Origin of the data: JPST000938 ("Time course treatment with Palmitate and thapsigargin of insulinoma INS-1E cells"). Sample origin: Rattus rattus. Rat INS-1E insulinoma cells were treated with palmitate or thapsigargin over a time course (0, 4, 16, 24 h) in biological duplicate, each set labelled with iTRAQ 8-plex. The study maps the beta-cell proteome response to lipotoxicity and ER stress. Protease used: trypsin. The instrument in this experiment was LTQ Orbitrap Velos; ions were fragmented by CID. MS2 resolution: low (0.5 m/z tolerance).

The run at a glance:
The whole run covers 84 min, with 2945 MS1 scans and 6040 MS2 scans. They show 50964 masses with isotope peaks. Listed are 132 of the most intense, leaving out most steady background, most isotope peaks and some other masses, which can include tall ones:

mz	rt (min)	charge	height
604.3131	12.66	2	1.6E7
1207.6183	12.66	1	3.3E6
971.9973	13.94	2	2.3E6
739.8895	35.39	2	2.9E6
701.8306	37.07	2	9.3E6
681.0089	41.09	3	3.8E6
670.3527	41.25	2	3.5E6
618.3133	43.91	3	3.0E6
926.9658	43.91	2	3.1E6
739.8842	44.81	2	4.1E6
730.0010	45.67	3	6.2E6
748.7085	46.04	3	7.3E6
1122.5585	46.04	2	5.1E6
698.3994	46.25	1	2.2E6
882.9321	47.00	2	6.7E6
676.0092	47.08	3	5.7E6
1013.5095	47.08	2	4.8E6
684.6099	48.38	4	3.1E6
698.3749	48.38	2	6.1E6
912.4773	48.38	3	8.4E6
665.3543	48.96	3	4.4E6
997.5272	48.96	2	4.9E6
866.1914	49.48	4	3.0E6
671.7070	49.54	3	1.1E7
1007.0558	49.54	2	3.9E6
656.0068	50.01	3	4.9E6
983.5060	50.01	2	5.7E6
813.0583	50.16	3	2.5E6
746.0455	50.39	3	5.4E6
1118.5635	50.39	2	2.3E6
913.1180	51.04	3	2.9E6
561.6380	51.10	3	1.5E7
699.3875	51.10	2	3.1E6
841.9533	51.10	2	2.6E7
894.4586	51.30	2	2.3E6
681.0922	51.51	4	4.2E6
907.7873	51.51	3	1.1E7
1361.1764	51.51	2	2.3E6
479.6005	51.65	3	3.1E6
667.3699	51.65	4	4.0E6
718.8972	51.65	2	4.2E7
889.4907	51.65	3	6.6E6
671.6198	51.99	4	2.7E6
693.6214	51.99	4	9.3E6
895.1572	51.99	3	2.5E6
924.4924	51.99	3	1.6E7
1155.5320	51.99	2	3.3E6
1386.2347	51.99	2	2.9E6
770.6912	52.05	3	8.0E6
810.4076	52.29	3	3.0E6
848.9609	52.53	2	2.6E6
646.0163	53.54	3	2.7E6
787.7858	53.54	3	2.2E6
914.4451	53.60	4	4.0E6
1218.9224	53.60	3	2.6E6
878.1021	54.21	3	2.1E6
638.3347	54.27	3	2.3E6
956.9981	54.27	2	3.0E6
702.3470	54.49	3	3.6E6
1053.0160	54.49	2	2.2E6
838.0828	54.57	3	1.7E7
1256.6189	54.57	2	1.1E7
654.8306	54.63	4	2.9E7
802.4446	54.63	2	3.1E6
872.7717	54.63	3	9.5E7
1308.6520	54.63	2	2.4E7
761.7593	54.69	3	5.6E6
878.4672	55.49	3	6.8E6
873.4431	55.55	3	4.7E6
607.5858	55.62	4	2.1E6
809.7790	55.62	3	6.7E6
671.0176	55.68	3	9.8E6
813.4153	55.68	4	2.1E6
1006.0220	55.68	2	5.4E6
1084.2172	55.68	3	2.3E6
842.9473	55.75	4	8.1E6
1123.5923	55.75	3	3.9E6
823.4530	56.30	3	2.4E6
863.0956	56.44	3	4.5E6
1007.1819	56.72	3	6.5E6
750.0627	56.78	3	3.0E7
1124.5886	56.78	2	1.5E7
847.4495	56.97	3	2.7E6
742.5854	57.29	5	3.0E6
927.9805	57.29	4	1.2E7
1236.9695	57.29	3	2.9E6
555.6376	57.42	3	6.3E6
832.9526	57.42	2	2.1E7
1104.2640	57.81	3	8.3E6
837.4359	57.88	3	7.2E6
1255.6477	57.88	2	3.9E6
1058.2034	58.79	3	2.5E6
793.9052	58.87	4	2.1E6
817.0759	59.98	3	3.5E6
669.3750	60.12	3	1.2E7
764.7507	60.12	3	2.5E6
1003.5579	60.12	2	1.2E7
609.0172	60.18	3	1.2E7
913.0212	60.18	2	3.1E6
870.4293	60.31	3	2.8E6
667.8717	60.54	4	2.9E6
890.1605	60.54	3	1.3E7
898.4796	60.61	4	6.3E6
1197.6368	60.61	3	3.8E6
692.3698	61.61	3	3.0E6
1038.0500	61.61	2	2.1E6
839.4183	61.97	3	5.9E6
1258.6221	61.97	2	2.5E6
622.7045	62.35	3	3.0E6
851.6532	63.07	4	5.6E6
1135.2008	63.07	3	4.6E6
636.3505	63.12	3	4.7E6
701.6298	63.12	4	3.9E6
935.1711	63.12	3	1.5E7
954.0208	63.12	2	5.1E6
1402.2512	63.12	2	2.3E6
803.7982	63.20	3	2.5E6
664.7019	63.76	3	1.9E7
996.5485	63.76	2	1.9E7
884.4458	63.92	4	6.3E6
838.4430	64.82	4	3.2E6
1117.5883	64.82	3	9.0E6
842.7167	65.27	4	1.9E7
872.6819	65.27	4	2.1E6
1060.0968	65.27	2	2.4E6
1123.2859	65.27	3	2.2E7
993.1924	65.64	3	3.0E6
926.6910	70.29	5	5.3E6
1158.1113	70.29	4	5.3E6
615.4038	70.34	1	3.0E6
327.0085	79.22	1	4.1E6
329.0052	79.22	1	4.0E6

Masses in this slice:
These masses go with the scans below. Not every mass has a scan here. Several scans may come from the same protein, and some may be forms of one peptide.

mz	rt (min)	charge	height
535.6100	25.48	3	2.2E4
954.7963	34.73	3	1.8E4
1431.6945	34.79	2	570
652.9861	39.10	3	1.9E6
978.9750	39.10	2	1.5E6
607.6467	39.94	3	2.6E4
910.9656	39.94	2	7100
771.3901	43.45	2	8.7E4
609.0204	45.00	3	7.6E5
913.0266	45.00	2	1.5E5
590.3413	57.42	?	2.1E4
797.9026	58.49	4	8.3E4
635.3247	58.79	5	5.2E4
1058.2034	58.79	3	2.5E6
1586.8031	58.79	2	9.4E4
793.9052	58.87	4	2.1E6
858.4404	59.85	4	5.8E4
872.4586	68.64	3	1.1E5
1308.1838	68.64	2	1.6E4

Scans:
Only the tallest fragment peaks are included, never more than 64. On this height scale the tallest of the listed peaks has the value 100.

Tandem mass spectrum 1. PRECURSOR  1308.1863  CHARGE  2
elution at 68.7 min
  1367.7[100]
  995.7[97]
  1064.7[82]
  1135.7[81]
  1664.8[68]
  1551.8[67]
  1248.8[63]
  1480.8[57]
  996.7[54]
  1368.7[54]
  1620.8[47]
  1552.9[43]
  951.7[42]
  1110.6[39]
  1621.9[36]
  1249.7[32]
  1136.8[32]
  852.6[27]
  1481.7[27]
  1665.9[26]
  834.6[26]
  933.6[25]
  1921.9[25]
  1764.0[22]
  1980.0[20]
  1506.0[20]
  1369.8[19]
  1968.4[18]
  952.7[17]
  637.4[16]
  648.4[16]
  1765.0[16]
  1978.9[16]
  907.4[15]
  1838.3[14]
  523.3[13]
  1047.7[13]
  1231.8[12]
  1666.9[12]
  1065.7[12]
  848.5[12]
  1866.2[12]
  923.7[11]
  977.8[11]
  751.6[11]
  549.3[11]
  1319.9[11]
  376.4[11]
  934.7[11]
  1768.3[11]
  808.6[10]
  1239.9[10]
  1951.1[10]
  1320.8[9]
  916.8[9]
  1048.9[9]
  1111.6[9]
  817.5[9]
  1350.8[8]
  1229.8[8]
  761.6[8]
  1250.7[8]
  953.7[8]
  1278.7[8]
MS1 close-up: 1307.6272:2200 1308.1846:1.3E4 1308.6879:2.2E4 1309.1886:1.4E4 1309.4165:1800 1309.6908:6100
Sequence: (itraq8)-AFNGGTVLAIAGEDFSIVASDTR
Posterior probability: 0.99
Peak assignments: 549.3 = y5 | 648.4 = y6 | 761.6 = y7 | 848.5 = y8 | 995.7 = y9 | 1110.6 = y10 | 1367.7 = y13 | 1480.8 = y14 | 1551.8 = y15 | 1664.8 = y16 | 1764.0 = y17 | 376.4 = b1 | 523.3 = b2 | 637.4 = b3 | 751.6 = b5 | 852.6 = b6 | 951.7 = b7 | 1064.7 = b8 | 1135.7 = b9 | 1248.8 = b10 | 1319.9 = b11 | 1506.0 = b13 | 1620.8 = b14 | 1278.7 = y12-H2O | 1350.8 = y13-NH3 | 834.6 = b6-H2O | 933.6 = b7-H2O | 1047.7 = b8-NH3 | 1231.8 = b10-NH3 | 1951.1 = b17-NH3 | 934.7 = b7-H2O 13C | 952.7 = b7 13C | 996.7 = y9 13C | 1065.7 = b8 13C | 1111.6 = y10 13C | 1136.8 = b9 13C | 1249.7 = b10 13C | 1320.8 = b11 13C | 1368.7 = y13 13C | 1481.7 = y14 13C | 1552.9 = y15 13C | 1621.9 = b14 13C | 1665.9 = y16 13C | 1765.0 = y17 13C

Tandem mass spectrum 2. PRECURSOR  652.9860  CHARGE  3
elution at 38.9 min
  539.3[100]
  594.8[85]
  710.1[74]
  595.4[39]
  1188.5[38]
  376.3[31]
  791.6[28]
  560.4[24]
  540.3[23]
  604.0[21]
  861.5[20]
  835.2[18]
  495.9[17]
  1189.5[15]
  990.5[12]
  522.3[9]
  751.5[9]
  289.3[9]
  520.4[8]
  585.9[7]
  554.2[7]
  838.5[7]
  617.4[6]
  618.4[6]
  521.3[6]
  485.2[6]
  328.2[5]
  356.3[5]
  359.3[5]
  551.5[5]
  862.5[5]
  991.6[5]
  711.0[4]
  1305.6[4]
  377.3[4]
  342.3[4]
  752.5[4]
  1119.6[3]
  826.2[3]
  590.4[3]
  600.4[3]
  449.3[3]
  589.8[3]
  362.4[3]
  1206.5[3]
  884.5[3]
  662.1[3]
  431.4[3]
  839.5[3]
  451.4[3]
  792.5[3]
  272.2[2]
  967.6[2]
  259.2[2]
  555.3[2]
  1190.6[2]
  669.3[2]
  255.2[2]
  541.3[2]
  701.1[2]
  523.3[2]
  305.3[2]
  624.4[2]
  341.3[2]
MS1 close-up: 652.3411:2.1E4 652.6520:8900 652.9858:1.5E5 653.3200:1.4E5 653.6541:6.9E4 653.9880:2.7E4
Sequence: (itraq8)-GSADPEEESVLYSNR
Posterior probability: 0.99
Peak assignments: 289.3 = y2 | 376.3 = y3 | 539.3 = y4 | 751.5 = y6 | 838.5 = y7 | 967.6 = y8 | 662.1 = y11^2+ | 362.4 = b1 | 449.3 = b2 | 520.4 = b3 | 861.5 = b6 | 990.5 = b7 | 495.9 = b7^2+ | 1119.6 = b8 | 560.4 = b8^2+ | 1206.5 = b9 | 604.0 = b9^2+ | 1305.6 = b10 | 710.1 = b11^2+ | 791.6 = b12^2+ | 835.2 = b13^2+ | 272.2 = y2-NH3 | 359.3 = y3-NH3 | 522.3 = y4-NH3 | 617.4 = b4-H2O | 1188.5 = b9-H2O | 594.8 = b9-H2O^2+ | 377.3 = y3 13C | 523.3 = y4-NH3 13C | 540.3 = y4 13C | 752.5 = y6 13C | 839.5 = y7 13C | 862.5 = b6 13C | 991.6 = b7 13C | 1189.5 = b9-H2O 13C

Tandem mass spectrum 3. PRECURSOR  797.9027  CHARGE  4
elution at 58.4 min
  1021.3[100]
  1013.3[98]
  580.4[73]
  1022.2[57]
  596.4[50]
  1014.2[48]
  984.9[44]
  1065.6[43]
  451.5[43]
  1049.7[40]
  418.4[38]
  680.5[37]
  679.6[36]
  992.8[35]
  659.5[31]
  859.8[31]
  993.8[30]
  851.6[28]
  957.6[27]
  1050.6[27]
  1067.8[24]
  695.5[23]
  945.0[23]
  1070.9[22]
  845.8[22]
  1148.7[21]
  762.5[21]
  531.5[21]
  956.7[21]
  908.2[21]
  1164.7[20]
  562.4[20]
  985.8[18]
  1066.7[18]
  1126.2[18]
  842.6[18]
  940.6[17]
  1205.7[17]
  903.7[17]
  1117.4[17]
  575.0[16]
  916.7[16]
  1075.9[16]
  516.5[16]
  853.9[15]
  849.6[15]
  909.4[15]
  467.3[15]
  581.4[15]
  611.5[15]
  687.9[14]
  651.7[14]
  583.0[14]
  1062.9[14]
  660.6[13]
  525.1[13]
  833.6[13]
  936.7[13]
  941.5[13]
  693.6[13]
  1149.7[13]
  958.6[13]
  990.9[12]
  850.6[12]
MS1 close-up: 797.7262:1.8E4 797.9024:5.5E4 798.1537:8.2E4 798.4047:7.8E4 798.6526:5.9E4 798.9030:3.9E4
Sequence: (itraq8)-ILQSSSEVGYDAM(ox)LGDFVNM(diox)VEK(itraq8)
Posterior probability: 0.90
Peak assignments: 451.5 = y1 | 580.4 = y2 | 679.6 = y3 | 956.7 = y5 | 992.8 = y14^2+ | 1021.3 = y15^2+ | 1070.9 = y16^2+ | 418.4 = b1 | 531.5 = b2 | 659.5 = b3 | 833.6 = b5 | 1049.7 = b7 | 1148.7 = b8 | 1205.7 = b9 | 851.6 = b13^2+ | 908.2 = b14^2+ | 936.7 = b15^2+ | 1067.8 = b17^2+ | 1117.4 = b18^2+ | 842.6 = y4 or b13-H2O^2+ | 581.4 = y2 13C | 660.6 = b3 13C | 1050.6 = b7 13C | 1149.7 = b8 13C

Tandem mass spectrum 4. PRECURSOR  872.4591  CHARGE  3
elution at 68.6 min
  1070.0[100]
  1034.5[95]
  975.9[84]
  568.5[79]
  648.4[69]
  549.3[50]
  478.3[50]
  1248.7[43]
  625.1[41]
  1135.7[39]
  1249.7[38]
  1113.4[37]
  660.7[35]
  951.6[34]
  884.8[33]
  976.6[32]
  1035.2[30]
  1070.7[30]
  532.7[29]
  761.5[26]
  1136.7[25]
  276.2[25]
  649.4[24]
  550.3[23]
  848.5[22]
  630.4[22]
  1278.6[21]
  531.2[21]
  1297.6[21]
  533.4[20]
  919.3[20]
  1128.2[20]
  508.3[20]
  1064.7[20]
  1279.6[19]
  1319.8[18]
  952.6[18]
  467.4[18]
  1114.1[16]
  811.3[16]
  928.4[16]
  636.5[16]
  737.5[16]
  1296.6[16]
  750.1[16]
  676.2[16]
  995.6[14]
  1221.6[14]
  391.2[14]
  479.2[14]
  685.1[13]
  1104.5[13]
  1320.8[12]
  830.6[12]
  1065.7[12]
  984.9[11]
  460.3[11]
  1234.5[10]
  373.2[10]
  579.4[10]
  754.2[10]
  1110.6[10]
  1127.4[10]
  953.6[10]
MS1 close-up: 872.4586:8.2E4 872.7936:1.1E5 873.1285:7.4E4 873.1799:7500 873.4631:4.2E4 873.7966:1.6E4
The same neutral mass as scan 1, at another charge and at about the same time. The peaks in common include scan 1's b10, b11, y5, y6, y7, y8, y9 and y10.
Sequence: (itraq8)-AFNGGTVLAIAGEDFSIVASDTR
Posterior probability: 0.99
Peak assignments: 276.2 = y2 | 391.2 = y3 | 478.3 = y4 | 549.3 = y5 | 648.4 = y6 | 761.5 = y7 | 848.5 = y8 | 995.6 = y9 | 1110.6 = y10 | 1296.6 = y12 | 951.6 = b7 | 1064.7 = b8 | 1135.7 = b9 | 568.5 = b9^2+ | 1248.7 = b10 | 1319.8 = b11 | 660.7 = b11^2+ | 811.3 = b14^2+ | 884.8 = b15^2+ | 928.4 = b16^2+ | 984.9 = b17^2+ | 1034.5 = b18^2+ | 1070.0 = b19^2+ | 1113.4 = b20^2+ | 373.2 = y3-H2O | 460.3 = y4-H2O | 630.4 = y6-H2O | 1278.6 = y12-H2O | 1221.6 = y11-H2O or b22^2+ | 479.2 = y4 13C | 550.3 = y5 13C | 649.4 = y6 13C | 952.6 = b7 13C | 1065.7 = b8 13C | 1136.7 = b9 13C | 1249.7 = b10 13C | 1279.6 = y12-H2O 13C | 1320.8 = b11 13C

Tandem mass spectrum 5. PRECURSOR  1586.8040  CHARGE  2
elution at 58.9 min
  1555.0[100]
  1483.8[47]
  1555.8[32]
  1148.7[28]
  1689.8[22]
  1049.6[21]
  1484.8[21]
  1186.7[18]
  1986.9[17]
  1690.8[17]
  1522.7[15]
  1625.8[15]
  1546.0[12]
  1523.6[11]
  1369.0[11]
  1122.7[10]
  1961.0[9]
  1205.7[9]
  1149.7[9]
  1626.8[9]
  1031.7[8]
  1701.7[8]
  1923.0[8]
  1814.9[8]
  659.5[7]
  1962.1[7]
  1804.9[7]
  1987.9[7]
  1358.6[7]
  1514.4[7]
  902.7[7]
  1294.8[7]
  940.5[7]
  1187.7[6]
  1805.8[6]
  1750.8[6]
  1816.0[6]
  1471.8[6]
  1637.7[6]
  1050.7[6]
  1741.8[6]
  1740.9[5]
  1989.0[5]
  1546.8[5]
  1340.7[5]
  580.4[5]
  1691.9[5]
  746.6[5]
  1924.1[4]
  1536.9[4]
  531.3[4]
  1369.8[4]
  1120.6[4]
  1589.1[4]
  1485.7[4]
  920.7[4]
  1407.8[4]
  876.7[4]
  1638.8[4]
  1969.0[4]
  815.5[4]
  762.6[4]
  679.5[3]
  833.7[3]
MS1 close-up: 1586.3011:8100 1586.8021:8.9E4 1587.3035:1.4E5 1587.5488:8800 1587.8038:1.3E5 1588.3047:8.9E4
Against scan 3, this peptide measures about 15.99 Da lighter. Shared peaks include that scan's b2, b3, b7, b8, b9, y2 and y3. Moved by the same mass: scan 3's y5 to 940.5.
Sequence: (itraq8)-ILQSSSEVGYDAM(ox)LGDFVNM(ox)VEK(itraq8)
Posterior probability: 0.99
Peak assignments: 580.4 = y2 | 679.5 = y3 | 940.5 = y5 | 1186.7 = y7 | 1358.6 = y9 | 1471.8 = y10 | 1689.8 = y12 | 1804.9 = y13 | 531.3 = b2 | 659.5 = b3 | 746.6 = b4 | 920.7 = b6 | 1049.6 = b7 | 1148.7 = b8 | 1205.7 = b9 | 1483.8 = b11 | 1555.0 = b12 | 1701.7 = b13 | 1814.9 = b14 | 1986.9 = b16 | 815.5 = b5-H2O | 902.7 = b6-H2O | 1031.7 = b7-H2O | 1536.9 = b12-H2O | 1969.0 = b16-H2O | 1120.6 = a8 | 1050.7 = b7 13C | 1149.7 = b8 13C | 1484.8 = b11 13C | 1555.8 = b12 13C | 1690.8 = y12 13C | 1805.8 = y13 13C | 1816.0 = b14 13C | 1987.9 = b16 13C

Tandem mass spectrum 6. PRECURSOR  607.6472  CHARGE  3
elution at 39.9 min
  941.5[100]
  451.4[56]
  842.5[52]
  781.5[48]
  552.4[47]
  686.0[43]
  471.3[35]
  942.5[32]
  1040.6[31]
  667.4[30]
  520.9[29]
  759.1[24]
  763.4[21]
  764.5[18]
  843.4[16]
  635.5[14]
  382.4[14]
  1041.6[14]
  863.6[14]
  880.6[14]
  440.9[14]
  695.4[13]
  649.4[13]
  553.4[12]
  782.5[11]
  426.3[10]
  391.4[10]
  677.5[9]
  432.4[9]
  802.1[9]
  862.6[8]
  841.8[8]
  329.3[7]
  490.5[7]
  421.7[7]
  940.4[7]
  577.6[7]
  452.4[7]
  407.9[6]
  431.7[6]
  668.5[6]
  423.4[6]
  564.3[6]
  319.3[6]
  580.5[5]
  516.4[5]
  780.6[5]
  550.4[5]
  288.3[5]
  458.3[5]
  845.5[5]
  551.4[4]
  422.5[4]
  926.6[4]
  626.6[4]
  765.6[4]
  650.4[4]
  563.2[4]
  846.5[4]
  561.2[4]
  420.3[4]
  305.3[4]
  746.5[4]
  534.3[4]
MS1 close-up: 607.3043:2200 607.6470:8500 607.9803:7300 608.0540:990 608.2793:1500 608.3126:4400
Sequence: (itraq8)-C(cam)DDFVVNDTK(itraq8)
Posterior probability: 0.99
Peak assignments: 451.4 = y1 | 552.4 = y2 | 667.4 = y3 | 781.5 = y4 | 391.4 = y4^2+ | 880.6 = y5 | 440.9 = y5^2+ | 490.5 = y6^2+ | 695.4 = b3 | 842.5 = b4 | 941.5 = b5 | 471.3 = b5^2+ | 1040.6 = b6 | 520.9 = b6^2+ | 635.5 = b8^2+ | 686.0 = b9^2+ | 649.4 = y3-H2O | 763.4 = y4-H2O | 862.6 = y5-H2O | 863.6 = y5-NH3 | 452.4 = y1 13C | 553.4 = y2 13C | 668.5 = y3 13C | 782.5 = y4 13C | 843.4 = b4 13C | 942.5 = b5 13C | 1041.6 = b6 13C

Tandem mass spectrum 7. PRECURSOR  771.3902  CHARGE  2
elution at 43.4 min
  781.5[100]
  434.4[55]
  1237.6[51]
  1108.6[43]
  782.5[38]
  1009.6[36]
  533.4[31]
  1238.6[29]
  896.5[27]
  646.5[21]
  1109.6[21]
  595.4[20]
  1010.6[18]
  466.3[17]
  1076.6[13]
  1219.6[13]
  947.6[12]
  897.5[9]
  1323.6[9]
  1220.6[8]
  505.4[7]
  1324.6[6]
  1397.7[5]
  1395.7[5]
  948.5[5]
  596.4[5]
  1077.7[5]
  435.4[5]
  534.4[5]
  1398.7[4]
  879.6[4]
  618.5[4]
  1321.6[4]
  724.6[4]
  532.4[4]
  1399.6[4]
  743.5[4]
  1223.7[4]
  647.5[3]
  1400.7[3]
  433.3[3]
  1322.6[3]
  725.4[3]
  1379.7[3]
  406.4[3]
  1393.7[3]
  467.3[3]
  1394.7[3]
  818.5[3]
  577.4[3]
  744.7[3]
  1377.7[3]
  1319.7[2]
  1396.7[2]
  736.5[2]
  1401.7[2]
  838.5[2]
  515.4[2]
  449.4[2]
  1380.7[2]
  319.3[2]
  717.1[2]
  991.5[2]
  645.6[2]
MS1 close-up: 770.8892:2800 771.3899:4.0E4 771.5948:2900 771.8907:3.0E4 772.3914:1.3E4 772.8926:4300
Sequence: (itraq8)-EVLDGEEFSGR
Posterior probability: 0.99
Peak assignments: 319.3 = y3 | 466.3 = y4 | 595.4 = y5 | 781.5 = y7 | 896.5 = y8 | 1009.6 = y9 | 1108.6 = y10 | 434.4 = b1 | 533.4 = b2 | 646.5 = b3 | 818.5 = b5 | 947.6 = b6 | 1076.6 = b7 | 1223.7 = b8 | 577.4 = y5-H2O | 879.6 = y8-NH3 | 991.5 = y9-H2O | 515.4 = b2-H2O | 743.5 = b4-H2O | 406.4 = a1 | 618.5 = a3 | 435.4 = b1 13C | 467.3 = y4 13C | 534.4 = b2 13C | 596.4 = y5 13C | 647.5 = b3 13C | 782.5 = y7 13C | 897.5 = y8 13C | 948.5 = b6 13C | 1010.6 = y9 13C | 1077.7 = b7 13C | 1109.6 = y10 13C

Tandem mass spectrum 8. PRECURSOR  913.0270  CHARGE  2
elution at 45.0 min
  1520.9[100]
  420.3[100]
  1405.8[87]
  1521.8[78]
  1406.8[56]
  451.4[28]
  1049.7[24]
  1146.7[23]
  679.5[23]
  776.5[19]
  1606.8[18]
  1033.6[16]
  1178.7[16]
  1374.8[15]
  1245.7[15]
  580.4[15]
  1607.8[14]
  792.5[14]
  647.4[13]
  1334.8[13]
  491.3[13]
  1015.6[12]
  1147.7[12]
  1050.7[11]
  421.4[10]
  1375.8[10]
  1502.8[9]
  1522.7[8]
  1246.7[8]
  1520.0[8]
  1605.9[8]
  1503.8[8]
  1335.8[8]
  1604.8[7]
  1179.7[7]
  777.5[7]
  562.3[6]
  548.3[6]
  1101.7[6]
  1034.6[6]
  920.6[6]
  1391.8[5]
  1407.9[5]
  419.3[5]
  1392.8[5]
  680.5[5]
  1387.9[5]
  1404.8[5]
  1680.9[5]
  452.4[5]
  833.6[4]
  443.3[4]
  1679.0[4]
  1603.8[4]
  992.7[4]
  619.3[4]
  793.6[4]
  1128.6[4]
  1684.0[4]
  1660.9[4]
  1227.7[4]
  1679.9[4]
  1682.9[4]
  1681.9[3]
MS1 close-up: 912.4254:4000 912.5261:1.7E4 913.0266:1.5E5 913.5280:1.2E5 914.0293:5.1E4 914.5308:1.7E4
Sequence: (itraq8)-N(deam)AGVEGSLIVEK(itraq8)
Posterior probability: 0.98
Peak assignments: 451.4 = y1 | 580.4 = y2 | 679.5 = y3 | 792.5 = y4 | 992.7 = y6 | 1049.7 = y7 | 1178.7 = y8 | 1334.8 = y10 | 1405.8 = y11 | 420.3 = b1 | 491.3 = b2 | 548.3 = b3 | 647.4 = b4 | 776.5 = b5 | 833.6 = b6 | 920.6 = b7 | 1033.6 = b8 | 1146.7 = b9 | 1245.7 = b10 | 1374.8 = b11 | 562.3 = y2-H2O | 1387.9 = y11-H2O | 1015.6 = b8-H2O | 1128.6 = b9-H2O | 1227.7 = b10-H2O | 421.4 = b1 13C | 452.4 = y1 13C | 680.5 = y3 13C | 777.5 = b5 13C | 793.6 = y4 13C | 1034.6 = b8 13C | 1050.7 = y7 13C | 1147.7 = b9 13C | 1179.7 = y8 13C | 1246.7 = b10 13C | 1335.8 = y10 13C | 1375.8 = b11 13C | 1406.8 = y11 13C

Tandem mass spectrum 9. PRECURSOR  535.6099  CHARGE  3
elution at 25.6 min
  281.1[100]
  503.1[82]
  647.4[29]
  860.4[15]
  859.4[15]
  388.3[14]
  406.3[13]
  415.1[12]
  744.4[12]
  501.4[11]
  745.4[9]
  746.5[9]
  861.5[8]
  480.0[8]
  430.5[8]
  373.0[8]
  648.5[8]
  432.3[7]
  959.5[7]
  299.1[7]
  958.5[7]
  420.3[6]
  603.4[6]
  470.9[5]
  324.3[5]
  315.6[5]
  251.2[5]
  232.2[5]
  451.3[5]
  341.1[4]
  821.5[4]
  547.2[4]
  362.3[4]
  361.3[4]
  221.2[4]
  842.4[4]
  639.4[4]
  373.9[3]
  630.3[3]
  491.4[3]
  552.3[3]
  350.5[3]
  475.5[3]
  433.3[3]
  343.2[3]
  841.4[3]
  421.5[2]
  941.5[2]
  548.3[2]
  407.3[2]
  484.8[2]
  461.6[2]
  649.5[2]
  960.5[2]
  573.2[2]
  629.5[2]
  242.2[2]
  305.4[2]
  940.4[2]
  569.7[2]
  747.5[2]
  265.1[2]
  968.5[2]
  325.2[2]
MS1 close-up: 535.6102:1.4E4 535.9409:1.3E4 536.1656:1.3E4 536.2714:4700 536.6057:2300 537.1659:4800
Sequence: none found

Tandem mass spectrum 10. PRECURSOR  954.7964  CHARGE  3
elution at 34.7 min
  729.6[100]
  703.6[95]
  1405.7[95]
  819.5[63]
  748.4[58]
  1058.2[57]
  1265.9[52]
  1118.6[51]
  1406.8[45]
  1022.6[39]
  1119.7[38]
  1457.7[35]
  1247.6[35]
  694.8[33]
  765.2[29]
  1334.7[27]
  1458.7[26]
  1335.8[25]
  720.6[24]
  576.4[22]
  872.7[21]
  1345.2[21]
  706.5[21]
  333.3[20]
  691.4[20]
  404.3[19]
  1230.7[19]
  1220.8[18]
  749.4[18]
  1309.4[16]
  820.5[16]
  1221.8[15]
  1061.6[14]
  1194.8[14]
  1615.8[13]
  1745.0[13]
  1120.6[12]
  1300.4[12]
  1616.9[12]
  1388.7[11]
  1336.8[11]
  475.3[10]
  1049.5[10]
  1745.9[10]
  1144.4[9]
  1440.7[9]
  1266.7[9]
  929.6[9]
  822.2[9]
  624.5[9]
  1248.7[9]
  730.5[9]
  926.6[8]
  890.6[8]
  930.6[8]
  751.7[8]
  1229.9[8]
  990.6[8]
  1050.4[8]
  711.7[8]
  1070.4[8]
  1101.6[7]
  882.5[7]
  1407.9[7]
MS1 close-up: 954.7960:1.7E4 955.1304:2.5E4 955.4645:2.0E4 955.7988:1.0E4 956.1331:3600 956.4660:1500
Sequence: (itraq8)-SEGQLNGETNAPIEGNQAGDTAASAR
Posterior probability: 0.99
Peak assignments: 333.3 = y3 | 404.3 = y4 | 475.3 = y5 | 576.4 = y6 | 691.4 = y7 | 748.4 = y8 | 1061.6 = y11 | 1118.6 = y12 | 1247.6 = y13 | 624.5 = y13^2+ | 1457.7 = y15 | 729.6 = y15^2+ | 765.2 = y16^2+ | 822.2 = y17^2+ | 872.7 = y18^2+ | 706.5 = b4 | 990.6 = b7 | 1334.7 = b10 | 1405.7 = b11 | 703.6 = b11^2+ | 1615.8 = b13 | 1745.0 = b14 | 1058.2 = b18^2+ | 1144.4 = b20^2+ | 1194.8 = b21^2+ | 1265.9 = b23^2+ | 1309.4 = b24^2+ | 1440.7 = y15-NH3 | 720.6 = y15-H2O^2+ | 1388.7 = b11-NH3 | 1300.4 = b24-H2O^2+ | 819.5 = y9 or b5 | 1022.6 = y21^2+ or b17^2+ | 749.4 = y8 13C | 1248.7 = y13 13C | 1335.8 = b10 13C | 1406.8 = b11 13C | 1458.7 = y15 13C | 1616.9 = b13 13C | 1745.9 = b14 13C

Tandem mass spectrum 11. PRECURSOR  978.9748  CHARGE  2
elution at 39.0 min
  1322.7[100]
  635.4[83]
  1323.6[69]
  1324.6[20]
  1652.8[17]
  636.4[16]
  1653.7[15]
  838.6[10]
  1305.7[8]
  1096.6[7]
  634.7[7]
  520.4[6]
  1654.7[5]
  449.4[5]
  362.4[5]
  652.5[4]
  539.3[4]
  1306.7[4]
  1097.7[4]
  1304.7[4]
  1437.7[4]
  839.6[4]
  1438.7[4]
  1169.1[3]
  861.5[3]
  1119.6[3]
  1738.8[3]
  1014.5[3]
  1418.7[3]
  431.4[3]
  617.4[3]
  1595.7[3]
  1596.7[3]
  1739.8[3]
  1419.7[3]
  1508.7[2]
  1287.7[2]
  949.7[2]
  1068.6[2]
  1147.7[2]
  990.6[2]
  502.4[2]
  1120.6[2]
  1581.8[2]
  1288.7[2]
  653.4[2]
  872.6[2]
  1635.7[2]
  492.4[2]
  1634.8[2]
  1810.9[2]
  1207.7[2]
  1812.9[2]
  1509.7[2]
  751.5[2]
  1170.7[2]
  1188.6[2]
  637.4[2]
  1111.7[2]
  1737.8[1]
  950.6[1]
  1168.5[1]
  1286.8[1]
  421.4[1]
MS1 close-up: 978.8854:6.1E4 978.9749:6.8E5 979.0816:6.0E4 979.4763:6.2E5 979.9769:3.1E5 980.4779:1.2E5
Same neutral mass as scan 2, in a different charge state and at about the same time. The peaks in common include scan 2's b3, b6, b7, b8, b10, y4, y6 and y7.
Sequence: (itraq8)-GSADPEEESVLYSNR
Posterior probability: 0.99
Peak assignments: 539.3 = y4 | 652.5 = y5 | 751.5 = y6 | 838.6 = y7 | 1096.6 = y9 | 1322.7 = y11 | 1437.7 = y12 | 1508.7 = y13 | 1595.7 = y14 | 362.4 = b1 | 449.4 = b2 | 520.4 = b3 | 635.4 = b4 | 861.5 = b6 | 990.6 = b7 | 1119.6 = b8 | 1305.7 = b10 | 1418.7 = b11 | 1581.8 = b12 | 949.7 = y8-H2O | 1207.7 = y10-H2O | 1304.7 = y11-H2O | 431.4 = b2-H2O | 502.4 = b3-H2O | 617.4 = b4-H2O | 1188.6 = b9-H2O | 1287.7 = b10-H2O | 421.4 = a2 | 492.4 = a3 | 636.4 = b4 13C | 653.4 = y5 13C | 839.6 = y7 13C | 1097.7 = y9 13C | 1120.6 = b8 13C | 1306.7 = b10 13C | 1323.6 = y11 13C | 1438.7 = y12 13C | 1509.7 = y13 13C | 1596.7 = y14 13C

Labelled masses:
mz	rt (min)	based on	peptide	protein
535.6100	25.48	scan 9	unlabelled	-
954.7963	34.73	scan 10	(itraq8)-SEGQLNGETNAPIEGNQAGDTAASAR	Son
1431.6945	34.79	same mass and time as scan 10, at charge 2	(itraq8)-SEGQLNGETNAPIEGNQAGDTAASAR	Son
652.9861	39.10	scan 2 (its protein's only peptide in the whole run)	(itraq8)-GSADPEEESVLYSNR	Tomm34 (rests on one peptide)
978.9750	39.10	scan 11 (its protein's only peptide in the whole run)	(itraq8)-GSADPEEESVLYSNR	Tomm34 (rests on one peptide)
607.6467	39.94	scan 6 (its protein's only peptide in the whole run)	(itraq8)-C(cam)DDFVVNDTK(itraq8)	Usp3 (rests on one peptide)
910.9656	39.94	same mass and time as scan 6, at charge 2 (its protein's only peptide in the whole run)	(itraq8)-C(cam)DDFVVNDTK(itraq8)	Usp3 (rests on one peptide)
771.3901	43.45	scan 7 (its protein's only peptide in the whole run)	(itraq8)-EVLDGEEFSGR	Cyp2c55 (rests on one peptide)
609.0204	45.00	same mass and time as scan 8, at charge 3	(itraq8)-N(deam)AGVEGSLIVEK(itraq8)	Hspd1
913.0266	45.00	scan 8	(itraq8)-N(deam)AGVEGSLIVEK(itraq8)	Hspd1
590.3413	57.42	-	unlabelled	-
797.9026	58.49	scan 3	(itraq8)-ILQSSSEVGYDAM(ox)LGDFVNM(diox)VEK(itraq8)	Hspd1
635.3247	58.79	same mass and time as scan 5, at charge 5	(itraq8)-ILQSSSEVGYDAM(ox)LGDFVNM(ox)VEK(itraq8)	Hspd1
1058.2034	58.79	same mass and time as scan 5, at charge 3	(itraq8)-ILQSSSEVGYDAM(ox)LGDFVNM(ox)VEK(itraq8)	Hspd1
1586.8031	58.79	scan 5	(itraq8)-ILQSSSEVGYDAM(ox)LGDFVNM(ox)VEK(itraq8)	Hspd1
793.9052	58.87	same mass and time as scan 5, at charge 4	(itraq8)-ILQSSSEVGYDAM(ox)LGDFVNM(ox)VEK(itraq8)	Hspd1
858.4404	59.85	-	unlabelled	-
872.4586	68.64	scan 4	(itraq8)-AFNGGTVLAIAGEDFSIVASDTR	Psmb1
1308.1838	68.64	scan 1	(itraq8)-AFNGGTVLAIAGEDFSIVASDTR	Psmb1

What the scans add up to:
- Scans 3, 5 and 8: 2 peptides of 60 kDa heat shock protein, mitochondrial (Hspd1, P63039, Rattus norvegicus). These scans cover residues 482-516 of its 573 residues.